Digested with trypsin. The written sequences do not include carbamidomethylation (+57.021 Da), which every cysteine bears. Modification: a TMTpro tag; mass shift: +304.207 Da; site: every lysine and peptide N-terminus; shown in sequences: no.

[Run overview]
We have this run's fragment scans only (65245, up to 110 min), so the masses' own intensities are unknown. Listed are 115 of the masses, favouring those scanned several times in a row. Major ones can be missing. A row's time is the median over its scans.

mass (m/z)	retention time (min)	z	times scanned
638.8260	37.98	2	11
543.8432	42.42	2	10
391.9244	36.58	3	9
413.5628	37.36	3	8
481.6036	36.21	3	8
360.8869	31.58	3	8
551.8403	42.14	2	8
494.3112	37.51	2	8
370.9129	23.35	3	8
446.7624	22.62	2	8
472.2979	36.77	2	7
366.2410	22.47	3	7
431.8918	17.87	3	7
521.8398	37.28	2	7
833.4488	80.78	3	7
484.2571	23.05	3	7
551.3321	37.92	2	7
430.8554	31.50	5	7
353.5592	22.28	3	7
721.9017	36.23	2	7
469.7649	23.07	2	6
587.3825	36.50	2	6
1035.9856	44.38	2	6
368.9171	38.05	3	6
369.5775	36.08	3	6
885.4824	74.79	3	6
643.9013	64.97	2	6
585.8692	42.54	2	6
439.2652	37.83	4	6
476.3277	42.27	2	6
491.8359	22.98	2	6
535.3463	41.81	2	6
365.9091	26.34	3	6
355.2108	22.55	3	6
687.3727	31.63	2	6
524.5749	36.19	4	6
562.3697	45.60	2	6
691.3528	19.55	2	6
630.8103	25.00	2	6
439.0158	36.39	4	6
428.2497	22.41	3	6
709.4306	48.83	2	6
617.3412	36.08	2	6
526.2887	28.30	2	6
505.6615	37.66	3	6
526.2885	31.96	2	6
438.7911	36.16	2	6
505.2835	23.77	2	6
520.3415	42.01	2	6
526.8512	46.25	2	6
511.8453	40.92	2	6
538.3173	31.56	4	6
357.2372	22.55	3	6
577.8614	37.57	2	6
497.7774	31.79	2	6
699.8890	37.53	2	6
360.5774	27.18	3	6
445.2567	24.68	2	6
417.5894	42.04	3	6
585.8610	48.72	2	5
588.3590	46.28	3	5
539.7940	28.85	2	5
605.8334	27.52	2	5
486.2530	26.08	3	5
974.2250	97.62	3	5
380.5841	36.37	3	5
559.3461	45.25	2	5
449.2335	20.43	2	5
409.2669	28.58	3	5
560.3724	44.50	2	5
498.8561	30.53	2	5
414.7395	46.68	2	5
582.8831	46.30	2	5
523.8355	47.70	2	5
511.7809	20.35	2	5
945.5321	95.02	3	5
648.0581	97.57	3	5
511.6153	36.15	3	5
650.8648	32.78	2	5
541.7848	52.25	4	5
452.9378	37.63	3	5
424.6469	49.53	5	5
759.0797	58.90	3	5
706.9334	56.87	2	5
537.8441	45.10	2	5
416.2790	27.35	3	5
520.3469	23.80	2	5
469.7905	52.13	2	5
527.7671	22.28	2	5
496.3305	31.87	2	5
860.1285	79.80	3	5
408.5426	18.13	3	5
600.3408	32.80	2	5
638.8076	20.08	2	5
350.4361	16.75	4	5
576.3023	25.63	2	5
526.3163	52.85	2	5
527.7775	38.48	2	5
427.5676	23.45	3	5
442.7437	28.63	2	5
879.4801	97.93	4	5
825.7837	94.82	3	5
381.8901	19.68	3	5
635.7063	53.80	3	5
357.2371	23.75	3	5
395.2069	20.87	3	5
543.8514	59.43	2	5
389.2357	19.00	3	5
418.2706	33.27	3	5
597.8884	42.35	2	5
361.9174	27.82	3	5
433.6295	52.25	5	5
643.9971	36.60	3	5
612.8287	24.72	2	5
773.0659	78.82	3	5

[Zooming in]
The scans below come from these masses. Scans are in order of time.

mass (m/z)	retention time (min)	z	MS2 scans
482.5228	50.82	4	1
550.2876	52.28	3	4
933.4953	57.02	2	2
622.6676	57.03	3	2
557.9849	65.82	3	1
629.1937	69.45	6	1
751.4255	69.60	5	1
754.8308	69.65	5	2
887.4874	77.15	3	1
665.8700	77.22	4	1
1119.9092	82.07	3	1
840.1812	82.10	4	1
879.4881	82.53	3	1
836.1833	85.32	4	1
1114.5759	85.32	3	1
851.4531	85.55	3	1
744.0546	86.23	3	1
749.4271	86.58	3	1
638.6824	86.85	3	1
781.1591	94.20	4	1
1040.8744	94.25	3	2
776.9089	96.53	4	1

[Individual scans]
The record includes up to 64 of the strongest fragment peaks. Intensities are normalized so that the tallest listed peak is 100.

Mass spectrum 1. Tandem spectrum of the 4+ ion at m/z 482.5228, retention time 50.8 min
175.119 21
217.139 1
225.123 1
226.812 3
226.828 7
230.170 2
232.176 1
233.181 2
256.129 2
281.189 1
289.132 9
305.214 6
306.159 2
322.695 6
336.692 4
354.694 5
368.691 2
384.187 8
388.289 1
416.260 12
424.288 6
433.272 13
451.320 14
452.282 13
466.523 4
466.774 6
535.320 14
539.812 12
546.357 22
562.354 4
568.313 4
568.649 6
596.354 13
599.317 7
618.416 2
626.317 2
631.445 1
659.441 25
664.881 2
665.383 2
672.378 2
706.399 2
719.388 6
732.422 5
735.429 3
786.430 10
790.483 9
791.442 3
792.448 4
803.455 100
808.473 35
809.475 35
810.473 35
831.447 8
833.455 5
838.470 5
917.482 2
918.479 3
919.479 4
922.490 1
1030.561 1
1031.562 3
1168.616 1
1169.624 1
Sequences that fit:
1) FM(ox)HLDKDGAIR [almost certain, 99%]
Ion assignments:
175.119 21 y1
217.139 1 ?
225.123 1 ?
226.812 3 ?
226.828 7 ?
230.170 2 ?
232.176 1 ?
233.181 2 ?
256.129 2 ?
281.189 1 ?
289.132 9 ?
305.214 6 cleaved tag
306.159 2 ?
322.695 6 ?
336.692 4 ?
354.694 5 ?
368.691 2 b3^2
384.187 8 ?
388.289 1 ?
416.260 12 y4
424.288 6 a1
433.272 13 ?
451.320 14 ?
452.282 13 b1
466.523 4 prec-64^4
466.774 6 prec-64^4 13C
535.320 14 b2-64
539.812 12 y7^2
546.357 22 ?
562.354 4 ?
568.313 4 ?
568.649 6 ?
596.354 13 y8^2
599.317 7 b2
618.416 2 ?
626.317 2 ?
631.445 1 ?
659.441 25 ?
664.881 2 y9^2
665.383 2 y9^2 13C
672.378 2 b3-64
706.399 2 ?
719.388 6 ?
732.422 5 ?
735.429 3 ?
786.430 10 ?
790.483 9 ?
791.442 3 ?
792.448 4 ?
803.455 100 ?
808.473 35 ?
809.475 35 ?
810.473 35 ?
831.447 8 b4-18
833.455 5 ?
838.470 5 ?
917.482 2 ?
918.479 3 ?
919.479 4 ?
922.490 1 ?
1030.561 1 ?
1031.562 3 ?
1168.616 1 ?
1169.624 1 ?

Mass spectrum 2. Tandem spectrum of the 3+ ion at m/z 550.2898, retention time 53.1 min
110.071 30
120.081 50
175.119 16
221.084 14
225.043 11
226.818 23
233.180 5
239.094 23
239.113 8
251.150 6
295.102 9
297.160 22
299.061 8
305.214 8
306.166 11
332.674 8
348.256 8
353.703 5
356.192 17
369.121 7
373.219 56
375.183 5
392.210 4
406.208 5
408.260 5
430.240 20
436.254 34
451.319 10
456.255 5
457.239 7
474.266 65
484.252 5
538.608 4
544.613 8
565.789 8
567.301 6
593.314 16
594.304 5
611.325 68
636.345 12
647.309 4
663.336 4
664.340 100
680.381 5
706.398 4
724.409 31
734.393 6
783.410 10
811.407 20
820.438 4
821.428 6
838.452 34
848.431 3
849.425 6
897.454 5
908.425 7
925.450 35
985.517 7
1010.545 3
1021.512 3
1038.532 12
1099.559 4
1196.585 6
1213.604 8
Sequences that fit:
1) MNNFNLHTPTR [almost certain, 99%]
Ion assignments:
110.071 30 imm. H
120.081 50 imm. F
175.119 16 y1
221.084 14 ?
225.043 11 ?
226.818 23 ?
233.180 5 ?
239.094 23 ?
239.113 8 internal-HT
251.150 6 internal-LH
295.102 9 ?
297.160 22 y5-18^2
299.061 8 ?
305.214 8 cleaved tag
306.166 11 y5^2
332.674 8 ?
348.256 8 ?
353.703 5 y6-18^2
356.192 17 y3-17
369.121 7 ?
373.219 56 y3
375.183 5 ?
392.210 4 ?
406.208 5 ?
408.260 5 a1
430.240 20 ?
436.254 34 b1
451.319 10 ?
456.255 5 y4-18
457.239 7 y4-17
474.266 65 y4
484.252 5 ?
538.608 4 ?
544.613 8 prec-17^3
565.789 8 ?
567.301 6 ?
593.314 16 y5-18
594.304 5 y5-17
611.325 68 y5
636.345 12 a3
647.309 4 b3-17
663.336 4 ?
664.340 100 b3
680.381 5 ?
706.398 4 y6-18
724.409 31 y6
734.393 6 ?
783.410 10 a4
811.407 20 b4
820.438 4 y7-18
821.428 6 y7-17
838.452 34 y7
848.431 3 ?
849.425 6 ?
897.454 5 a5
908.425 7 b5-17
925.450 35 b5
985.517 7 y8
1010.545 3 a6
1021.512 3 b6-17
1038.532 12 b6
1099.559 4 y9
1196.585 6 y10-17
1213.604 8 y10

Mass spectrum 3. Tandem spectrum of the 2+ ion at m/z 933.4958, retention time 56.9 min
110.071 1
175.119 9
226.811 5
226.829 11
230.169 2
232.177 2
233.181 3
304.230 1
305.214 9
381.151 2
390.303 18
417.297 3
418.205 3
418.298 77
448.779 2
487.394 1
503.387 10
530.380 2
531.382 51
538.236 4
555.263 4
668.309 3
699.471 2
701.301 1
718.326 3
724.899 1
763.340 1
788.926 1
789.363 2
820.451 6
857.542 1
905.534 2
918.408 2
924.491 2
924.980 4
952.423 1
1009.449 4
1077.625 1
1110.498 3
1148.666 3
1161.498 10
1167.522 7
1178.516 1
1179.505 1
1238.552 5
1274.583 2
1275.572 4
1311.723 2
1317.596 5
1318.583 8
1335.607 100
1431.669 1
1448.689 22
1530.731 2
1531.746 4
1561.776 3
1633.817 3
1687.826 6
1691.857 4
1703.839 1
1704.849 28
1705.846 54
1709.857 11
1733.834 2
Sequences that fit:
1) LIPAGTGYAYHQDR [almost certain, 99%]
Ion assignments:
110.071 1 imm. H
175.119 9 y1
226.811 5 ?
226.829 11 ?
230.169 2 ?
232.177 2 ?
233.181 3 ?
304.230 1 ?
305.214 9 cleaved tag
381.151 2 internal-HQD
390.303 18 a1
417.297 3 ?
418.205 3 y3
418.298 77 b1
448.779 2 ?
487.394 1 ?
503.387 10 a2
530.380 2 ?
531.382 51 b2
538.236 4 y4-17
555.263 4 y4
668.309 3 y12^2
699.471 2 b4
701.301 1 y5-17
718.326 3 y5
724.899 1 b11^2
763.340 1 ?
788.926 1 b12^2
789.363 2 y6
820.451 6 ?
857.542 1 b6
905.534 2 ?
918.408 2 ?
924.491 2 prec-18^2
924.980 4 prec-17^2
952.423 1 y7
1009.449 4 y8
1077.625 1 b8
1110.498 3 y9
1148.666 3 b9
1161.498 10 ?
1167.522 7 y10
1178.516 1 ?
1179.505 1 ?
1238.552 5 y11
1274.583 2 ?
1275.572 4 ?
1311.723 2 b10
1317.596 5 y12-18
1318.583 8 y12-17
1335.607 100 y12
1431.669 1 y13-17
1448.689 22 y13
1530.731 2 ?
1531.746 4 ?
1561.776 3 ?
1633.817 3 ?
1687.826 6 ?
1691.857 4 b13
1703.839 1 ?
1704.849 28 ?
1705.846 54 ?
1709.857 11 ?
1733.834 2 ?

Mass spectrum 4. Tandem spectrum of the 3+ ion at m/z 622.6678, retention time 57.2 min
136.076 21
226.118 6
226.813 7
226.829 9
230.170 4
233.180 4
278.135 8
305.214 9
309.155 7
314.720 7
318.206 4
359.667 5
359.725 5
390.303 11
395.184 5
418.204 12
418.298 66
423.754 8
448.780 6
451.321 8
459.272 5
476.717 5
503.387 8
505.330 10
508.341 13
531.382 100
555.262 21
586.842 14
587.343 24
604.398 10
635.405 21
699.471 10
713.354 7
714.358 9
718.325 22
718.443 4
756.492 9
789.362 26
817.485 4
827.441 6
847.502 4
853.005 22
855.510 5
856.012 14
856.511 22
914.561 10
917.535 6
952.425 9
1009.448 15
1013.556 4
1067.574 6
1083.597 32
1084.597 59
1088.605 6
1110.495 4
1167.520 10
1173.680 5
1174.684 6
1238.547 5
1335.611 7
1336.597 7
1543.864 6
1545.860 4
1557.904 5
Same neutral mass as scan 3, in a different charge state and at about the same time. Recurring here: that scan's y5, y6, y7, y8, y9, y10, y11 and y12.
Sequences that fit:
1) LIPAGTGYAYHQDR [almost certain, 99%]
Ion assignments:
136.076 21 imm. Y
226.118 6 internal-PAG
226.813 7 ?
226.829 9 ?
230.170 4 ?
233.180 4 ?
278.135 8 y4^2
305.214 9 cleaved tag
309.155 7 ?
314.720 7 ?
318.206 4 ?
359.667 5 y5^2
359.725 5 ?
390.303 11 a1
395.184 5 y6^2
418.204 12 y3
418.298 66 b1
423.754 8 ?
448.780 6 ?
451.321 8 ?
459.272 5 ?
476.717 5 y7^2
503.387 8 a2
505.330 10 ?
508.341 13 ?
531.382 100 b2
555.262 21 y4
586.842 14 ?
587.343 24 ?
604.398 10 ?
635.405 21 ?
699.471 10 b4
713.354 7 ?
714.358 9 ?
718.325 22 y5
718.443 4 ?
756.492 9 b5
789.362 26 y6
817.485 4 ?
827.441 6 ?
847.502 4 ?
853.005 22 ?
855.510 5 ?
856.012 14 ?
856.511 22 ?
914.561 10 b7
917.535 6 ?
952.425 9 y7
1009.448 15 y8
1013.556 4 ?
1067.574 6 ?
1083.597 32 ?
1084.597 59 ?
1088.605 6 ?
1110.495 4 y9
1167.520 10 y10
1173.680 5 ?
1174.684 6 ?
1238.547 5 y11
1335.611 7 y12
1336.597 7 ?
1543.864 6 ?
1545.860 4 ?
1557.904 5 ?

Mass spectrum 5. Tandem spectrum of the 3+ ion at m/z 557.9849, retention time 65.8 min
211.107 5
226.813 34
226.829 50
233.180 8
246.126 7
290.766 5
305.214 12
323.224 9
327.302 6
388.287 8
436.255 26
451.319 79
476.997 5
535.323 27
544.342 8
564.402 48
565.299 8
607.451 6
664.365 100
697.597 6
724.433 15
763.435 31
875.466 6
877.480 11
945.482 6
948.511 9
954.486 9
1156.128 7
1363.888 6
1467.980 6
Sequences that fit:
1) MVEVNACLK [almost certain, 99%]
Ion assignments:
211.107 5 ?
226.813 34 ?
226.829 50 ?
233.180 8 ?
246.126 7 ?
290.766 5 ?
305.214 12 cleaved tag
323.224 9 ?
327.302 6 ?
388.287 8 ?
436.255 26 b1
451.319 79 y1
476.997 5 ?
535.323 27 b2
544.342 8 ?
564.402 48 y2
565.299 8 ?
607.451 6 ?
664.365 100 b3
697.597 6 ?
724.433 15 y3
763.435 31 b4
875.466 6 ?
877.480 11 b5
945.482 6 ?
948.511 9 b6
954.486 9 ?
1156.128 7 ?
1363.888 6 ?
1467.980 6 ?

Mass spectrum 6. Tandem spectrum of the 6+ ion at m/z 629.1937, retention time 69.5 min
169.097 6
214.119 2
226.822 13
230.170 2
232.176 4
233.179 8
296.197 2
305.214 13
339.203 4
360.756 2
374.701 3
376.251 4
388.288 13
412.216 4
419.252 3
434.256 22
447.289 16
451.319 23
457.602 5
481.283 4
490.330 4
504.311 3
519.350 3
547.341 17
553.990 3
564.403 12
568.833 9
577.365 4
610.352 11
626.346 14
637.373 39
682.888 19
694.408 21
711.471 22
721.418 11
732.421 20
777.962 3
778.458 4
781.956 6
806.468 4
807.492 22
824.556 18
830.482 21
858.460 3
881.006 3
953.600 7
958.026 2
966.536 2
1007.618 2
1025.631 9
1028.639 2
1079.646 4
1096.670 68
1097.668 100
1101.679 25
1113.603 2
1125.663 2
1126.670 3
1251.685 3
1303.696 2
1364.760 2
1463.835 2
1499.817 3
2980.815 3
Sequences that fit:
1) AAYSSGKPAIGVGAGNTPVVIDETADIKR [almost certain, 99%]
Ion assignments:
169.097 6 ?
214.119 2 internal-GVG
226.822 13 ?
230.170 2 ?
232.176 4 ?
233.179 8 ?
296.197 2 internal-PVV
305.214 13 cleaved tag
339.203 4 internal-PAIG
360.756 2 y3^2
374.701 3 ?
376.251 4 b1
388.288 13 ?
412.216 4 internal-NTPV
419.252 3 ?
434.256 22 ?
447.289 16 b2
451.319 23 ?
457.602 5 ?
481.283 4 ?
490.330 4 ?
504.311 3 y6^2
519.350 3 ?
547.341 17 ?
553.990 3 y12^3
564.403 12 ?
568.833 9 y7^2
577.365 4 internal-SGK
610.352 11 b3
626.346 14 y8^2
637.373 39 b7^2
682.888 19 y9^2
694.408 21 ?
711.471 22 ?
721.418 11 b9^2
732.421 20 y10^2
777.962 3 b10^2
778.458 4 b10^2 13C
781.956 6 y11^2
806.468 4 b11^2
807.492 22 ?
824.556 18 ?
830.482 21 y12^2
858.460 3 ?
881.006 3 y13^2
953.600 7 ?
958.026 2 y15-17^2
966.536 2 y15^2
1007.618 2 y6
1025.631 9 ?
1028.639 2 ?
1079.646 4 ?
1096.670 68 ?
1097.668 100 ?
1101.679 25 ?
1113.603 2 ?
1125.663 2 ?
1126.670 3 ?
1251.685 3 y8
1303.696 2 ?
1364.760 2 y9
1463.835 2 y10
1499.817 3 ?
2980.815 3 ?

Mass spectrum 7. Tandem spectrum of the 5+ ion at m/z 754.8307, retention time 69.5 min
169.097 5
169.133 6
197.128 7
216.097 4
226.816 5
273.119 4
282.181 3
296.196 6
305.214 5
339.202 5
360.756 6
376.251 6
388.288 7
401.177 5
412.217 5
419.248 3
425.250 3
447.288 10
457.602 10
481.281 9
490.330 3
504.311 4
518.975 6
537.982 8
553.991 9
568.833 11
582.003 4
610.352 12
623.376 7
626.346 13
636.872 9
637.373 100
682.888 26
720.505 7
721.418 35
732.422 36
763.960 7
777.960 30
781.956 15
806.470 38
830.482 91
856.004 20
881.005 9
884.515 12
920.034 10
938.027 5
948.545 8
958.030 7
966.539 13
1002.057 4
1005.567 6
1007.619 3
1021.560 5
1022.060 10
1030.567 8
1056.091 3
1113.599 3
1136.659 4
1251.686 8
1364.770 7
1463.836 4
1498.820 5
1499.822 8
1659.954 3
The same neutral mass as scan 6, at another charge and at about the same time. Shared peaks include scan 6's y9^2, y10, y10^2, y11^2, y12^2, y12^3, y13^2 and y15^2.
Sequences that fit:
1) AAYSSGKPAIGVGAGNTPVVIDETADIKR [almost certain, 99%]
Ion assignments:
169.097 5 internal-PA
169.133 6 internal-PV-28
197.128 7 internal-PV
216.097 4 internal-NT
226.816 5 ?
273.119 4 internal-GNT
282.181 3 internal-PAI
296.196 6 internal-PVV
305.214 5 cleaved tag
339.202 5 internal-PAIG
360.756 6 y3^2
376.251 6 b1
388.288 7 ?
401.177 5 ?
412.217 5 internal-NTPV
419.248 3 ?
425.250 3 ?
447.288 10 b2
457.602 10 ?
481.281 9 ?
490.330 3 internal-GK
504.311 4 y6^2
518.975 6 ?
537.982 8 ?
553.991 9 y12^3
568.833 11 y7^2
582.003 4 ?
610.352 12 b3
623.376 7 ?
626.346 13 y8^2
636.872 9 ?
637.373 100 b7^2
682.888 26 y9^2
720.505 7 y3
721.418 35 b9^2
732.422 36 y10^2
763.960 7 ?
777.960 30 b10^2
781.956 15 y11^2
806.470 38 b11^2
830.482 91 y12^2
856.004 20 b12^2
881.005 9 y13^2
884.515 12 b13^2
920.034 10 b14^2
938.027 5 y14^2
948.545 8 b15^2
958.030 7 y15-17^2
966.539 13 y15^2
1002.057 4 y16^2
1005.567 6 b16^2
1007.619 3 y6
1021.560 5 y17-18^2
1022.060 10 y17-17^2
1030.567 8 y17^2
1056.091 3 b17^2
1113.599 3 ?
1136.659 4 y7
1251.686 8 y8
1364.770 7 y9
1463.836 4 y10
1498.820 5 ?
1499.822 8 ?
1659.954 3 y12

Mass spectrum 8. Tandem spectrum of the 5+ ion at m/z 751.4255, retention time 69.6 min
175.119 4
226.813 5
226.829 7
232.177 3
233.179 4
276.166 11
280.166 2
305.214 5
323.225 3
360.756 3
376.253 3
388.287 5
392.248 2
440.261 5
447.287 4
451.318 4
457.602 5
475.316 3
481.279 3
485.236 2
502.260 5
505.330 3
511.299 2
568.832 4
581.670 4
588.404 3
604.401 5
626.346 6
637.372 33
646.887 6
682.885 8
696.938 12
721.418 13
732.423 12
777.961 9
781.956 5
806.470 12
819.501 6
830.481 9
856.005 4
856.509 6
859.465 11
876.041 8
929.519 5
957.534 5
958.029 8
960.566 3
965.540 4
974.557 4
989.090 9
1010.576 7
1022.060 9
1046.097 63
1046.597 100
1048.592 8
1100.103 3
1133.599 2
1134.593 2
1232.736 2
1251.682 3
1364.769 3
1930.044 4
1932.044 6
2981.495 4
Against scan 7, the neutral mass is about 17.03 Da lighter. The peaks in common include scan 7's y7^2, y8, y8^2, y9, y9^2, y10^2, y11^2 and y12^2. Shifted by that mass, divided by the ion's charge: that scan's y14^2 to 929.519, y15^2 to 958.029, y17^2 to 1022.060.
Sequences that fit:
1) AAYSSGKPAIGVGAGN(-nh3)TPVVIDETADIKR [more likely than not, 70%]
Ion assignments:
175.119 4 y1
226.813 5 ?
226.829 7 ?
232.177 3 ?
233.179 4 ?
276.166 11 ?
280.166 2 ?
305.214 5 cleaved tag
323.225 3 ?
360.756 3 y3^2
376.253 3 b1
388.287 5 ?
392.248 2 ?
440.261 5 ?
447.287 4 b2
451.318 4 ?
457.602 5 ?
475.316 3 ?
481.279 3 ?
485.236 2 ?
502.260 5 ?
505.330 3 ?
511.299 2 ?
568.832 4 y7^2
581.670 4 ?
588.404 3 ?
604.401 5 ?
626.346 6 y8^2
637.372 33 b7^2
646.887 6 ?
682.885 8 y9^2
696.938 12 ?
721.418 13 b9^2
732.423 12 y10^2
777.961 9 b10^2
781.956 5 y11^2
806.470 12 b11^2
819.501 6 ?
830.481 9 y12^2
856.005 4 b12^2
856.509 6 b12^2 13C
859.465 11 ?
876.041 8 ?
929.519 5 y14^2
957.534 5 ?
958.029 8 y15^2
960.566 3 ?
965.540 4 ?
974.557 4 ?
989.090 9 ?
1010.576 7 ?
1022.060 9 y17^2
1046.097 63 ?
1046.597 100 ?
1048.592 8 y26^3
1100.103 3 y19^2
1133.599 2 ?
1134.593 2 ?
1232.736 2 ?
1251.682 3 y8
1364.769 3 y9
1930.044 4 ?
1932.044 6 ?
2981.495 4 ?

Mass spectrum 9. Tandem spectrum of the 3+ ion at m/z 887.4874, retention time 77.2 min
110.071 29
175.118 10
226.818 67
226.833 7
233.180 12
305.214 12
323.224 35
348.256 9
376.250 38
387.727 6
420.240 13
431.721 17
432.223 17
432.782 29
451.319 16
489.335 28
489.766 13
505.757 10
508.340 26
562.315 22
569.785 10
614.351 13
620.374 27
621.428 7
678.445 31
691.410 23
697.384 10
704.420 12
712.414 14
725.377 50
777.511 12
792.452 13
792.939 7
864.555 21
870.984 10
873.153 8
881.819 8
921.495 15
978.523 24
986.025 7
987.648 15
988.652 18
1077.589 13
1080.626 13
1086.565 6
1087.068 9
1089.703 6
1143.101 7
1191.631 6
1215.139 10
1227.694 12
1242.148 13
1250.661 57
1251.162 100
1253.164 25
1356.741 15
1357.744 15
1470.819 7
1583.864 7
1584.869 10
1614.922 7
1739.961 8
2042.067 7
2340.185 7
Sequences that fit:
1) ALMATEGVNIEFTDSGIKR [almost certain, 99%]
Ion assignments:
110.071 29 ?
175.118 10 y1
226.818 67 ?
226.833 7 ?
233.180 12 ?
305.214 12 cleaved tag
323.224 35 ?
348.256 9 a1
376.250 38 b1
387.727 6 ?
420.240 13 ?
431.721 17 ?
432.223 17 ?
432.782 29 y5^2
451.319 16 ?
489.335 28 b2
489.766 13 ?
505.757 10 ?
508.340 26 ?
562.315 22 ?
569.785 10 ?
614.351 13 y8^2
620.374 27 b3
621.428 7 ?
678.445 31 ?
691.410 23 b4
697.384 10 ?
704.420 12 ?
712.414 14 ?
725.377 50 ?
777.511 12 ?
792.452 13 b5
792.939 7 ?
864.555 21 y5
870.984 10 ?
873.153 8 ?
881.819 8 prec-17^3
921.495 15 b6
978.523 24 b7
986.025 7 ?
987.648 15 ?
988.652 18 ?
1077.589 13 b8
1080.626 13 y7
1086.565 6 y17^2
1087.068 9 y17^2 13C
1089.703 6 ?
1143.101 7 y18^2
1191.631 6 b9
1215.139 10 ?
1227.694 12 y8
1242.148 13 ?
1250.661 57 ?
1251.162 100 ?
1253.164 25 ?
1356.741 15 y9
1357.744 15 y9 13C
1470.819 7 ?
1583.864 7 y11
1584.869 10 y11 13C
1614.922 7 ?
1739.961 8 y13
2042.067 7 ?
2340.185 7 ?

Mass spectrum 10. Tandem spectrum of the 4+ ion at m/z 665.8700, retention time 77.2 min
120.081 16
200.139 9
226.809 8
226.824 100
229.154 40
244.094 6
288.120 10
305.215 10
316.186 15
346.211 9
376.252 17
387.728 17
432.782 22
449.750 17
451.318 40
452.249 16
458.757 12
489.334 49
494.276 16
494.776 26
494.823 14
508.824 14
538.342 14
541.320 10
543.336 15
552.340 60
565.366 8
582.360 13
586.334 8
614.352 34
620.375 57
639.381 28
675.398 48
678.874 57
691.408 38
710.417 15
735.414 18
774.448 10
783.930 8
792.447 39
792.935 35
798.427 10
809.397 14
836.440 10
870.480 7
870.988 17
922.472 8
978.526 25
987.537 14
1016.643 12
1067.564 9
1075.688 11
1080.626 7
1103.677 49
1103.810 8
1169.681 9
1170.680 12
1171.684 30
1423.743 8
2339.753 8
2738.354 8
Same neutral mass as scan 9, in a different charge state and at about the same time. The peaks in common include that scan's b1, b2, b3, b4, b7, y5^2, y7 and y8^2.
Sequences that fit:
1) ALMATEGVNIEFTDSGIKR [almost certain, 99%]
Ion assignments:
120.081 16 imm. F
200.139 9 ?
226.809 8 ?
226.824 100 ?
229.154 40 ?
244.094 6 ?
288.120 10 internal-TEG
305.215 10 cleaved tag
316.186 15 ?
346.211 9 ?
376.252 17 b1
387.728 17 ?
432.782 22 y5^2
449.750 17 ?
451.318 40 ?
452.249 16 ?
458.757 12 ?
489.334 49 b2
494.276 16 ?
494.776 26 ?
494.823 14 ?
508.824 14 ?
538.342 14 ?
541.320 10 ?
543.336 15 ?
552.340 60 ?
565.366 8 ?
582.360 13 ?
586.334 8 ?
614.352 34 y8^2
620.375 57 b3
639.381 28 ?
675.398 48 ?
678.874 57 y9^2
691.408 38 b4
710.417 15 ?
735.414 18 y10^2
774.448 10 b5-18
783.930 8 y11-17^2
792.447 39 ?
792.935 35 ?
798.427 10 ?
809.397 14 ?
836.440 10 ?
870.480 7 y13^2
870.988 17 ?
922.472 8 ?
978.526 25 b7
987.537 14 ?
1016.643 12 ?
1067.564 9 ?
1075.688 11 ?
1080.626 7 y7
1103.677 49 ?
1103.810 8 ?
1169.681 9 ?
1170.680 12 ?
1171.684 30 ?
1423.743 8 ?
2339.753 8 ?
2738.354 8 ?
Further peaks fit a co-eluting peptide: AVAEPSGALALAGMK (3+, m/z 665.39): y1 451.318, y2 582.360, y3 639.381, b4 675.398, y4 710.417, b8 987.537

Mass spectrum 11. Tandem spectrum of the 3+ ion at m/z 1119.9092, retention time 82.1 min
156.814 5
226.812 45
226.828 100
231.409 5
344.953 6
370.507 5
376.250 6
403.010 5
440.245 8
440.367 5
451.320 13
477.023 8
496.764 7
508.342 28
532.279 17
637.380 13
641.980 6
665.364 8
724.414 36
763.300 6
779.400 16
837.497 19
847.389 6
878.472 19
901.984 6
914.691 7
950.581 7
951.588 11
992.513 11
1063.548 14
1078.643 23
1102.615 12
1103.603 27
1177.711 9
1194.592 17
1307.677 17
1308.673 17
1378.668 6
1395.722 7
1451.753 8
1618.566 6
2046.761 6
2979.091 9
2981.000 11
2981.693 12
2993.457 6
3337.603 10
Sequences that fit:
1) ATGMNVNAMLSGPM(ox)GGDQQVGALISEGK [almost certain, 99%]
Ion assignments:
156.814 5 ?
226.812 45 ?
226.828 100 ?
231.409 5 ?
344.953 6 ?
370.507 5 ?
376.250 6 b1
403.010 5 ?
440.245 8 ?
440.367 5 ?
451.320 13 y1
477.023 8 ?
496.764 7 ?
508.342 28 y2
532.279 17 ?
637.380 13 y3
641.980 6 ?
665.364 8 b4
724.414 36 y4
763.300 6 ?
779.400 16 b5
837.497 19 y5
847.389 6 ?
878.472 19 b6
901.984 6 ?
914.691 7 ?
950.581 7 y6
951.588 11 ?
992.513 11 b7
1063.548 14 b8
1078.643 23 y8
1102.615 12 ?
1103.603 27 ?
1177.711 9 y9
1194.592 17 b9
1307.677 17 b10
1308.673 17 b10 13C
1378.668 6 ?
1395.722 7 ?
1451.753 8 ?
1618.566 6 ?
2046.761 6 ?
2979.091 9 ?
2981.000 11 ?
2981.693 12 ?
2993.457 6 ?
3337.603 10 ?

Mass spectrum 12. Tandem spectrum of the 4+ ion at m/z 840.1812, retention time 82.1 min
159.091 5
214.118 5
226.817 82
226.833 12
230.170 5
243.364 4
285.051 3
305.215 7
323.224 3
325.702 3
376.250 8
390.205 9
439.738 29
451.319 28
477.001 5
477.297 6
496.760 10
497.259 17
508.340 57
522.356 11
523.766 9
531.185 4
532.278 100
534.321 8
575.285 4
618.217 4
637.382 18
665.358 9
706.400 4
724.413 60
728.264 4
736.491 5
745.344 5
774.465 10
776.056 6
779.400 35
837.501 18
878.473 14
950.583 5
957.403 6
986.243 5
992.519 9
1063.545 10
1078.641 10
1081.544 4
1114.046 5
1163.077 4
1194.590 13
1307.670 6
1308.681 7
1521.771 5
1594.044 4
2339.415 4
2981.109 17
Same neutral mass as scan 11, in a different charge state and at about the same time. Recurring here: scan 11's b10, y1, y2, y3, y4, y5, y6 and y8.
Sequences that fit:
1) ATGMNVNAMLSGPM(ox)GGDQQVGALISEGK [almost certain, 99%]
Ion assignments:
159.091 5 ?
214.118 5 internal-NV
226.817 82 ?
226.833 12 ?
230.170 5 ?
243.364 4 ?
285.051 3 ?
305.215 7 cleaved tag
323.224 3 ?
325.702 3 ?
376.250 8 b1
390.205 9 ?
439.738 29 ?
451.319 28 y1
477.001 5 ?
477.297 6 b2
496.760 10 ?
497.259 17 ?
508.340 57 y2
522.356 11 ?
523.766 9 ?
531.185 4 ?
532.278 100 ?
534.321 8 b3
575.285 4 ?
618.217 4 ?
637.382 18 y3
665.358 9 b4
706.400 4 y4-18
724.413 60 y4
728.264 4 ?
736.491 5 ?
745.344 5 ?
774.465 10 ?
776.056 6 ?
779.400 35 b5
837.501 18 y5
878.473 14 b6
950.583 5 y6
957.403 6 ?
986.243 5 ?
992.519 9 b7
1063.545 10 b8
1078.641 10 y8
1081.544 4 ?
1114.046 5 ?
1163.077 4 ?
1194.590 13 b9
1307.670 6 b10
1308.681 7 b10 13C
1521.771 5 ?
1594.044 4 ?
2339.415 4 ?
2981.109 17 ?

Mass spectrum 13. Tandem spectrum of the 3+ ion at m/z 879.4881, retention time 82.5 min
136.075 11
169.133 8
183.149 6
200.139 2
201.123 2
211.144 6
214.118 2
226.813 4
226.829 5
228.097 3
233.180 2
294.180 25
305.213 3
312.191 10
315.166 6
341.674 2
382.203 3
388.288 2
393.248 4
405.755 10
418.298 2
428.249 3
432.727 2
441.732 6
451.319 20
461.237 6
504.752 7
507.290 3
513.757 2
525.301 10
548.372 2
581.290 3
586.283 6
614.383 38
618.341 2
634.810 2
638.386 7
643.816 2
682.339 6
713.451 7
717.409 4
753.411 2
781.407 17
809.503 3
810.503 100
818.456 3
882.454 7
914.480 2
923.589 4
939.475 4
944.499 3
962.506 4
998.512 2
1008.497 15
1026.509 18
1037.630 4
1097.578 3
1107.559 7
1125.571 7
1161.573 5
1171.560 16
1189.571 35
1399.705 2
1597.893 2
Sequences that fit:
1) M(ox)ETVTGSYPLTVNIPVYK [almost certain, 99%]
Ion assignments:
136.075 11 imm. Y
169.133 8 ?
183.149 6 internal-PL-28
200.139 2 ?
201.123 2 internal-TV
211.144 6 internal-PL
214.118 2 internal-VN
226.813 4 ?
226.829 5 ?
228.097 3 ?
233.180 2 ?
294.180 25 internal-PLT-18
305.213 3 cleaved tag
312.191 10 internal-PLT
315.166 6 internal-TVN
341.674 2 ?
382.203 3 ?
388.288 2 ?
393.248 4 ?
405.755 10 y4^2
418.298 2 ?
428.249 3 internal-LTVN
432.727 2 ?
441.732 6 ?
451.319 20 y1
461.237 6 internal-SYPL
504.752 7 ?
507.290 3 ?
513.757 2 ?
525.301 10 internal-PLTVN
548.372 2 ?
581.290 3 b2
586.283 6 ?
614.383 38 y2
618.341 2 b3-64
634.810 2 ?
638.386 7 internal-PLTVNI
643.816 2 ?
682.339 6 b3
713.451 7 y3
717.409 4 b4-64
753.411 2 a4
781.407 17 b4
809.503 3 ?
810.503 100 y4
818.456 3 b5-64
882.454 7 b5
914.480 2 ?
923.589 4 y5
939.475 4 b6
944.499 3 ?
962.506 4 b7-64
998.512 2 a7
1008.497 15 b7-18
1026.509 18 b7
1037.630 4 y6
1097.578 3 ?
1107.559 7 ?
1125.571 7 b8-64
1161.573 5 a8
1171.560 16 b8-18
1189.571 35 b8
1399.705 2 b10
1597.893 2 ?

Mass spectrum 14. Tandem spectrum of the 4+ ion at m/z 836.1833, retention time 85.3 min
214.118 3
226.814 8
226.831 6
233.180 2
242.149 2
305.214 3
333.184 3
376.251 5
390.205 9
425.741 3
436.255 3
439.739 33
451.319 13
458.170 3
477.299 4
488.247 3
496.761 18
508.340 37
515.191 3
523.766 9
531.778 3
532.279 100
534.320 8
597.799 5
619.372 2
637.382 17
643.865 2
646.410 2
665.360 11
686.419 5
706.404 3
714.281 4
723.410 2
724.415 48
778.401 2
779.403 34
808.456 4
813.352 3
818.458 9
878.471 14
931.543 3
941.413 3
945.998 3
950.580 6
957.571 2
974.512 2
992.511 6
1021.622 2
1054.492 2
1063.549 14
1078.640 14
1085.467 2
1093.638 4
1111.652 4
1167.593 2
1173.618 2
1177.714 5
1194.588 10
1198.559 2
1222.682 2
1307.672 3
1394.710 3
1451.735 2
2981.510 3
Compared with scan 12, this peptide measures about 15.99 Da lighter. Recurring here: scan 12's b9, b10, y1, y2, y3, y4, y6 and y8.
Sequences that fit:
1) ATGMNVNAMLSGPMGGDQQVGALISEGK [almost certain, 99%]
Ion assignments:
214.118 3 internal-NV
226.814 8 ?
226.831 6 ?
233.180 2 ?
242.149 2 internal-GAL
305.214 3 cleaved tag
333.184 3 ?
376.251 5 b1
390.205 9 ?
425.741 3 ?
436.255 3 ?
439.739 33 ?
451.319 13 y1
458.170 3 internal-PMGGD
477.299 4 b2
488.247 3 ?
496.761 18 ?
508.340 37 y2
515.191 3 ?
523.766 9 ?
531.778 3 ?
532.279 100 ?
534.320 8 b3
597.799 5 ?
619.372 2 y3-18
637.382 17 y3
643.865 2 ?
646.410 2 ?
665.360 11 b4
686.419 5 ?
706.404 3 y4-18
714.281 4 ?
723.410 2 ?
724.415 48 y4
778.401 2 ?
779.403 34 b5
808.456 4 ?
813.352 3 ?
818.458 9 ?
878.471 14 b6
931.543 3 ?
941.413 3 ?
945.998 3 y16^2
950.580 6 y6
957.571 2 ?
974.512 2 y17^2
992.511 6 b7
1021.622 2 y7
1054.492 2 ?
1063.549 14 b8
1078.640 14 y8
1085.467 2 ?
1093.638 4 ?
1111.652 4 ?
1167.593 2 ?
1173.618 2 ?
1177.714 5 y9
1194.588 10 b9
1198.559 2 ?
1222.682 2 ?
1307.672 3 b10
1394.710 3 b11
1451.735 2 b12
2981.510 3 ?

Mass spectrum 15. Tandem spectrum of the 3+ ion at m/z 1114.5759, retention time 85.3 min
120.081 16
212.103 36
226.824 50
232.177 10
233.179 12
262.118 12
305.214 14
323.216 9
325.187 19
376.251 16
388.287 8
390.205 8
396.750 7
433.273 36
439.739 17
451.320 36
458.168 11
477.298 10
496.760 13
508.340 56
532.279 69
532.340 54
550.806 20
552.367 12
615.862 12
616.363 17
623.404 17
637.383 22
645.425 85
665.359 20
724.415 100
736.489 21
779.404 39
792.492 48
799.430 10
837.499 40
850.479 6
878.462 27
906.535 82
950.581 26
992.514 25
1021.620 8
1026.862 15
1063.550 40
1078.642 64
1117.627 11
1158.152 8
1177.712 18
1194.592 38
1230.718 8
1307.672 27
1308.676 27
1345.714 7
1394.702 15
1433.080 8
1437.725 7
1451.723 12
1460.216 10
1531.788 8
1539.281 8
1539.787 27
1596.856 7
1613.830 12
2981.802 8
Same neutral mass as scan 14, in a different charge state and at about the same time. Recurring here: that scan's y1, y2, y3, y4, y6, y7, y8 and y9.
Sequences that fit:
1) ATGMNVNAMLSGPMGGDQQVGALISEGK [almost certain, 99%]
Ion assignments:
120.081 16 ?
212.103 36 ?
226.824 50 ?
232.177 10 ?
233.179 12 ?
262.118 12 ?
305.214 14 cleaved tag
323.216 9 ?
325.187 19 ?
376.251 16 b1
388.287 8 ?
390.205 8 ?
396.750 7 ?
433.273 36 ?
439.739 17 ?
451.320 36 y1
458.168 11 internal-PMGGD
477.298 10 b2
496.760 13 ?
508.340 56 y2
532.279 69 ?
532.340 54 ?
550.806 20 ?
552.367 12 ?
615.862 12 ?
616.363 17 ?
623.404 17 ?
637.383 22 y3
645.425 85 ?
665.359 20 b4
724.415 100 y4
736.489 21 ?
779.404 39 b5
792.492 48 ?
799.430 10 ?
837.499 40 y5
850.479 6 ?
878.462 27 ?
906.535 82 ?
950.581 26 y6
992.514 25 b7
1021.620 8 y7
1026.862 15 ?
1063.550 40 b8
1078.642 64 y8
1117.627 11 ?
1158.152 8 ?
1177.712 18 y9
1194.592 38 b9
1230.718 8 ?
1307.672 27 b10
1308.676 27 b10 13C
1345.714 7 ?
1394.702 15 b11
1433.080 8 ?
1437.725 7 ?
1451.723 12 b12
1460.216 10 ?
1531.788 8 ?
1539.281 8 ?
1539.787 27 ?
1596.856 7 ?
1613.830 12 ?
2981.802 8 ?
Further peaks fit a co-eluting peptide: QVIFNPNLFPYENMEGKIDRPEEYADIATK (4+, m/z 1114.34): b2 532.340, y2 552.367, y3 623.404, b3 645.425, y4 736.489, b4 792.492, b5 906.535, b7 1117.627, b8 1230.718, y11 1596.856

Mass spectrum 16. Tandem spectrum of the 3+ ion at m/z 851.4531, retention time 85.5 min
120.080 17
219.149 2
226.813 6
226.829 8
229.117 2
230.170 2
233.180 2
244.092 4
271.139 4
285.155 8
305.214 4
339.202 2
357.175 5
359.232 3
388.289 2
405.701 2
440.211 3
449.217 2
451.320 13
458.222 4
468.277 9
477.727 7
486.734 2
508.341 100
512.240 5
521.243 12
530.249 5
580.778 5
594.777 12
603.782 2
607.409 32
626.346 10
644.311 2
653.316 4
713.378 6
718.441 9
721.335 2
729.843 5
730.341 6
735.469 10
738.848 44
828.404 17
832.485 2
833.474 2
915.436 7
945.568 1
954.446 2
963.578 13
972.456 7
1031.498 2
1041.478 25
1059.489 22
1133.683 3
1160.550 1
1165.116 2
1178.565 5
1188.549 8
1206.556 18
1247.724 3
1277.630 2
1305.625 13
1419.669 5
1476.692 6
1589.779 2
Sequences that fit:
1) YGTSDSGSFVNGLLDQVGK [almost certain, 99%]
Ion assignments:
120.080 17 imm. F
219.149 2 ?
226.813 6 ?
226.829 8 ?
229.117 2 internal-LD
230.170 2 ?
233.180 2 ?
244.092 4 internal-DQ
271.139 4 internal-VNG
285.155 8 internal-NGL
305.214 4 cleaved tag
339.202 2 ?
357.175 5 internal-LDQ
359.232 3 ?
388.289 2 ?
405.701 2 ?
440.211 3 ?
449.217 2 ?
451.320 13 y1
458.222 4 ?
468.277 9 b1
477.727 7 ?
486.734 2 ?
508.341 100 y2
512.240 5 ?
521.243 12 ?
530.249 5 ?
580.778 5 ?
594.777 12 ?
603.782 2 ?
607.409 32 y3
626.346 10 b3
644.311 2 ?
653.316 4 ?
713.378 6 b4
718.441 9 y4-17
721.335 2 ?
729.843 5 ?
730.341 6 ?
735.469 10 y4
738.848 44 ?
828.404 17 b5
832.485 2 y5-18
833.474 2 y5-17
915.436 7 b6
945.568 1 y6-18
954.446 2 b7-18
963.578 13 y6
972.456 7 b7
1031.498 2 a8
1041.478 25 b8-18
1059.489 22 b8
1133.683 3 y8
1160.550 1 ?
1165.116 2 ?
1178.565 5 a9
1188.549 8 b9-18
1206.556 18 b9
1247.724 3 y9
1277.630 2 a10
1305.625 13 b10
1419.669 5 b11
1476.692 6 b12
1589.779 2 b13

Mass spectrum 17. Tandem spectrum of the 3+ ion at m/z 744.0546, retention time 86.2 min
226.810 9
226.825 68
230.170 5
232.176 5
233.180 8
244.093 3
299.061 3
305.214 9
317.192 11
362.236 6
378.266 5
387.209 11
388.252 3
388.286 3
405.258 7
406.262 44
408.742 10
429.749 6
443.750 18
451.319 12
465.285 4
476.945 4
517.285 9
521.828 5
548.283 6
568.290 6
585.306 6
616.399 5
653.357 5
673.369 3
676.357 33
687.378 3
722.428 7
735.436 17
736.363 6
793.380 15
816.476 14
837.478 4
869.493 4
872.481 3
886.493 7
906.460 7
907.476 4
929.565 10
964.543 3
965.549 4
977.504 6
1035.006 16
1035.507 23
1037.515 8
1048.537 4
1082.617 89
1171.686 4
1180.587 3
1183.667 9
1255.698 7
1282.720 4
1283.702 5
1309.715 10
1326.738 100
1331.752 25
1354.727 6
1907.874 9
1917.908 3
Sequences that fit:
1) ADGQPIFM(ox)AAIGSTPFER as its M+2 isotope [highly likely, 90%]
Ion assignments:
226.810 9 ?
226.825 68 ?
230.170 5 ?
232.176 5 ?
233.180 8 ?
244.093 3 ?
299.061 3 ?
305.214 9 cleaved tag
317.192 11 ?
362.236 6 ?
378.266 5 ?
387.209 11 ?
388.252 3 ?
388.286 3 ?
405.258 7 ?
406.262 44 ?
408.742 10 ?
429.749 6 ?
443.750 18 ?
451.319 12 ?
465.285 4 ?
476.945 4 ?
517.285 9 ?
521.828 5 ?
548.283 6 y4
568.290 6 ?
585.306 6 ?
616.399 5 ?
653.357 5 ?
673.369 3 ?
676.357 33 b4
687.378 3 ?
722.428 7 ?
735.436 17 ?
736.363 6 y6
793.380 15 y7
816.476 14 ?
837.478 4 ?
869.493 4 ?
872.481 3 ?
886.493 7 b6
906.460 7 y8
907.476 4 ?
929.565 10 ?
964.543 3 ?
965.549 4 ?
977.504 6 y9
1035.006 16 ?
1035.507 23 ?
1037.515 8 ?
1048.537 4 y10
1082.617 89 ?
1171.686 4 ?
1180.587 3 b8
1183.667 9 ?
1255.698 7 ?
1282.720 4 ?
1283.702 5 ?
1309.715 10 ?
1326.738 100 ?
1331.752 25 ?
1354.727 6 ?
1907.874 9 ?
1917.908 3 ?

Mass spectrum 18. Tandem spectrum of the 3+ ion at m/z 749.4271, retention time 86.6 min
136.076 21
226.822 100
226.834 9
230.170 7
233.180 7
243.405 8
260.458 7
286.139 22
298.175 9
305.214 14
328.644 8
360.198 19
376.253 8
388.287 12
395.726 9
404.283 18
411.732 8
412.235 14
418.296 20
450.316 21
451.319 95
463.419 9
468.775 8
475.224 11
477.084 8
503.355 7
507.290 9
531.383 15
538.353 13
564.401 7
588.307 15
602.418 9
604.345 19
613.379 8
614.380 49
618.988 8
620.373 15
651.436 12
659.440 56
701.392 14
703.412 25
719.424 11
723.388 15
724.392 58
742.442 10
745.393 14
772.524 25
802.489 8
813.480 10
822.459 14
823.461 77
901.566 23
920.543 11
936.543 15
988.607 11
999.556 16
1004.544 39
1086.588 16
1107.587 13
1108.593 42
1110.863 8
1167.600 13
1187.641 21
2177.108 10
Sequences that fit:
1) IIAGLESATSGQILLDGQR [almost certain, 99%]
Ion assignments:
136.076 21 ?
226.822 100 ?
226.834 9 ?
230.170 7 ?
233.180 7 ?
243.405 8 ?
260.458 7 ?
286.139 22 internal-LDG
298.175 9 ?
305.214 14 cleaved tag
328.644 8 ?
360.198 19 y3
376.253 8 ?
388.287 12 ?
395.726 9 ?
404.283 18 ?
411.732 8 ?
412.235 14 ?
418.296 20 b1
450.316 21 ?
451.319 95 ?
463.419 9 ?
468.775 8 ?
475.224 11 y4
477.084 8 ?
503.355 7 ?
507.290 9 ?
531.383 15 b2
538.353 13 ?
564.401 7 ?
588.307 15 y5
602.418 9 b3
604.345 19 ?
613.379 8 ?
614.380 49 ?
618.988 8 ?
620.373 15 ?
651.436 12 ?
659.440 56 b4
701.392 14 y6
703.412 25 ?
719.424 11 ?
723.388 15 ?
724.392 58 ?
742.442 10 ?
745.393 14 ?
772.524 25 b5
802.489 8 ?
813.480 10 ?
822.459 14 ?
823.461 77 ?
901.566 23 b6
920.543 11 ?
936.543 15 ?
988.607 11 b7
999.556 16 y9
1004.544 39 ?
1086.588 16 y10
1107.587 13 ?
1108.593 42 ?
1110.863 8 ?
1167.600 13 ?
1187.641 21 y11
2177.108 10 ?

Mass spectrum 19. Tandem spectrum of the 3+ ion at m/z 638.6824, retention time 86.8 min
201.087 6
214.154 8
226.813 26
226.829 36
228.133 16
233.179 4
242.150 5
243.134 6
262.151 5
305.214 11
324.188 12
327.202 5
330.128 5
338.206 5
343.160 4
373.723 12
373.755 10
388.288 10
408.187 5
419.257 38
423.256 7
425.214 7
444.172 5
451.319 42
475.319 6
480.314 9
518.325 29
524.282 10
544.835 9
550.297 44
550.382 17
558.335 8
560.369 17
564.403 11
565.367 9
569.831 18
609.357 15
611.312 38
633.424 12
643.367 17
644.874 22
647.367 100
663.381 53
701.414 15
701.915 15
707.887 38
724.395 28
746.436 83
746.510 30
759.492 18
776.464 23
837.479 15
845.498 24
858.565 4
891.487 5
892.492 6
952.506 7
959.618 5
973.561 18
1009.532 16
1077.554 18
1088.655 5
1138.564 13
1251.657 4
Sequences that fit:
1) NMLLEGDLLSVYSR [almost certain, 99%]
Ion assignments:
201.087 6 ?
214.154 8 ?
226.813 26 ?
226.829 36 ?
228.133 16 ?
233.179 4 ?
242.150 5 ?
243.134 6 ?
262.151 5 y2
305.214 11 cleaved tag
324.188 12 ?
327.202 5 ?
330.128 5 ?
338.206 5 ?
343.160 4 ?
373.723 12 ?
373.755 10 ?
388.288 10 ?
408.187 5 y3-17
419.257 38 b1
423.256 7 ?
425.214 7 y3
444.172 5 ?
451.319 42 ?
475.319 6 ?
480.314 9 ?
518.325 29 ?
524.282 10 y4
544.835 9 ?
550.297 44 b2
550.382 17 ?
558.335 8 ?
560.369 17 ?
564.403 11 ?
565.367 9 ?
569.831 18 ?
609.357 15 ?
611.312 38 y5
633.424 12 ?
643.367 17 ?
644.874 22 ?
647.367 100 ?
663.381 53 b3
701.414 15 ?
701.915 15 ?
707.887 38 ?
724.395 28 y6
746.436 83 ?
746.510 30 ?
759.492 18 ?
776.464 23 b4
837.479 15 y7
845.498 24 ?
858.565 4 ?
891.487 5 ?
892.492 6 ?
952.506 7 y8
959.618 5 ?
973.561 18 ?
1009.532 16 y9
1077.554 18 b7
1088.655 5 ?
1138.564 13 y10
1251.657 4 y11

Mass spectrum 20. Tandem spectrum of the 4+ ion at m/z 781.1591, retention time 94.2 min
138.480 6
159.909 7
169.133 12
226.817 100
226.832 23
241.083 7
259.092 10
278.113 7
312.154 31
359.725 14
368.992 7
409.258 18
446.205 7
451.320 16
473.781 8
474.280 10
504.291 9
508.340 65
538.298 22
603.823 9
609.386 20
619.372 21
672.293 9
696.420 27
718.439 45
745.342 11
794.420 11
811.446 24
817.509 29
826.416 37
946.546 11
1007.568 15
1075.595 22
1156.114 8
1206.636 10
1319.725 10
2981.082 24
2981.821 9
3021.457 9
Sequences that fit:
1) VNTVVEEMLM(ox)NAIYDAPVDSTGK as its M+1 isotope [almost certain, 99%]
Ion assignments:
138.480 6 ?
159.909 7 ?
169.133 12 ?
226.817 100 ?
226.832 23 ?
241.083 7 internal-EE-18
259.092 10 internal-EE
278.113 7 ?
312.154 31 internal-PVD
359.725 14 ?
368.992 7 ?
409.258 18 ?
446.205 7 internal-LM(ox)NA
451.320 16 y1
473.781 8 ?
474.280 10 ?
504.291 9 y7^2
508.340 65 y2
538.298 22 ?
603.823 9 ?
609.386 20 y3
619.372 21 b3
672.293 9 ?
696.420 27 y4
718.439 45 b4
745.342 11 ?
794.420 11 y5-17
811.446 24 y5
817.509 29 b5
826.416 37 ?
946.546 11 b6
1007.568 15 y7
1075.595 22 b7
1156.114 8 ?
1206.636 10 b8
1319.725 10 b9
2981.082 24 ?
2981.821 9 ?
3021.457 9 ?

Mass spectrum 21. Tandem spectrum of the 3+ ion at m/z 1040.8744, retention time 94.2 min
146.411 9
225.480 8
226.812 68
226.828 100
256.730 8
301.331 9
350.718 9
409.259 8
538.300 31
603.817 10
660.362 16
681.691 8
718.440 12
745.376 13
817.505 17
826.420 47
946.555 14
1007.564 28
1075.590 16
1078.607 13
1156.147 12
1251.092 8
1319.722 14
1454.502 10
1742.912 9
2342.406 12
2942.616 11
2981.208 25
Sequences that fit:
1) VNTVVEEMLM(ox)NAIYDAPVDSTGK [highly likely, 90%]
Ion assignments:
146.411 9 ?
225.480 8 ?
226.812 68 ?
226.828 100 ?
256.730 8 ?
301.331 9 ?
350.718 9 ?
409.259 8 ?
538.300 31 ?
603.817 10 ?
660.362 16 ?
681.691 8 ?
718.440 12 b4
745.376 13 ?
817.505 17 b5
826.420 47 ?
946.555 14 b6
1007.564 28 y7
1075.590 16 b7
1078.607 13 y8
1156.147 12 ?
1251.092 8 ?
1319.722 14 b9
1454.502 10 ?
1742.912 9 ?
2342.406 12 ?
2942.616 11 ?
2981.208 25 ?

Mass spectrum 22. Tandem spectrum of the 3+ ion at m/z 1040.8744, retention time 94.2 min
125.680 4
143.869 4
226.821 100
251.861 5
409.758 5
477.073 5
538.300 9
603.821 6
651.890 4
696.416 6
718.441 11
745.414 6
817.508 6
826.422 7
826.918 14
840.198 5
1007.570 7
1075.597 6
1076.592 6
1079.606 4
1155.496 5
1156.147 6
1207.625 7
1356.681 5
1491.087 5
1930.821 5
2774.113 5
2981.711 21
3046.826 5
The same precursor as scan 21 and at about the same time. Recurring here: scan 21's b4, b5, b7 and y7.
Sequences that fit:
1) VNTVVEEMLM(ox)NAIYDAPVDSTGK [more likely than not, 75%]
2) VNTVVEEM(ox)LMNAIYDAPVDSTGK [less likely, 10%]
Ion assignments, assuming the first:
125.680 4 ?
143.869 4 ?
226.821 100 ?
251.861 5 ?
409.758 5 ?
477.073 5 ?
538.300 9 ?
603.821 6 ?
651.890 4 ?
696.416 6 y4
718.441 11 b4
745.414 6 ?
817.508 6 b5
826.422 7 ?
826.918 14 ?
840.198 5 ?
1007.570 7 y7
1075.597 6 b7
1076.592 6 b7 13C
1079.606 4 ?
1155.496 5 ?
1156.147 6 ?
1207.625 7 ?
1356.681 5 y10
1491.087 5 ?
1930.821 5 ?
2774.113 5 ?
2981.711 21 ?
3046.826 5 ?

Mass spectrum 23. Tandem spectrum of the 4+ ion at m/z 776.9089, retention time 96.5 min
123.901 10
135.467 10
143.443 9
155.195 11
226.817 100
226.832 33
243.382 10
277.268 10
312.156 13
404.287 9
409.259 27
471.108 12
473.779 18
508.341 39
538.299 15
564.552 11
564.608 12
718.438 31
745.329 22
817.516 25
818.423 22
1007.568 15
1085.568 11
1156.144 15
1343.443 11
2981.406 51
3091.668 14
Compared with scan 21, the neutral mass is about 15.99 Da lighter. Shared peaks include scan 21's b4, b5 and y7.
Sequences that fit:
1) VNTVVEEMLMNAIYDAPVDSTGK [about even, 60%]
Ion assignments:
123.901 10 ?
135.467 10 ?
143.443 9 ?
155.195 11 ?
226.817 100 ?
226.832 33 ?
243.382 10 ?
277.268 10 ?
312.156 13 internal-PVD
404.287 9 b1
409.259 27 ?
471.108 12 ?
473.779 18 ?
508.341 39 y2
538.299 15 ?
564.552 11 ?
564.608 12 ?
718.438 31 b4
745.329 22 ?
817.516 25 b5
818.423 22 ?
1007.568 15 y7
1085.568 11 ?
1156.144 15 ?
1343.443 11 ?
2981.406 51 ?
3091.668 14 ?

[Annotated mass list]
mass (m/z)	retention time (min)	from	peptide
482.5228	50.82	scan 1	FM(ox)HLDKDGAIR
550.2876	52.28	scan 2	MNNFNLHTPTR
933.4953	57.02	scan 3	LIPAGTGYAYHQDR
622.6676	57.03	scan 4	LIPAGTGYAYHQDR
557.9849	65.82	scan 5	MVEVNACLK
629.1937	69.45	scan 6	AAYSSGKPAIGVGAGNTPVVIDETADIKR
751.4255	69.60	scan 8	AAYSSGKPAIGVGAGN(-nh3)TPVVIDETADIKR (uncertain)
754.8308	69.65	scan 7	AAYSSGKPAIGVGAGNTPVVIDETADIKR
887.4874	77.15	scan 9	ALMATEGVNIEFTDSGIKR
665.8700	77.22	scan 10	ALMATEGVNIEFTDSGIKR
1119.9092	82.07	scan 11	ATGMNVNAMLSGPM(ox)GGDQQVGALISEGK
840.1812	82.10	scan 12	ATGMNVNAMLSGPM(ox)GGDQQVGALISEGK
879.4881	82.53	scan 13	M(ox)ETVTGSYPLTVNIPVYK
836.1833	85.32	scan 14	ATGMNVNAMLSGPMGGDQQVGALISEGK
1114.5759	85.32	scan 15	ATGMNVNAMLSGPMGGDQQVGALISEGK
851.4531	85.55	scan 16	YGTSDSGSFVNGLLDQVGK
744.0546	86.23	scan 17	ADGQPIFM(ox)AAIGSTPFER as its M+2 isotope
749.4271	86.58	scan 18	IIAGLESATSGQILLDGQR
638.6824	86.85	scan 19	NMLLEGDLLSVYSR
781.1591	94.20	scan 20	VNTVVEEMLM(ox)NAIYDAPVDSTGK as its M+1 isotope
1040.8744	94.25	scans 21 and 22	VNTVVEEMLM(ox)NAIYDAPVDSTGK
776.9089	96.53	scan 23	VNTVVEEMLMNAIYDAPVDSTGK (uncertain)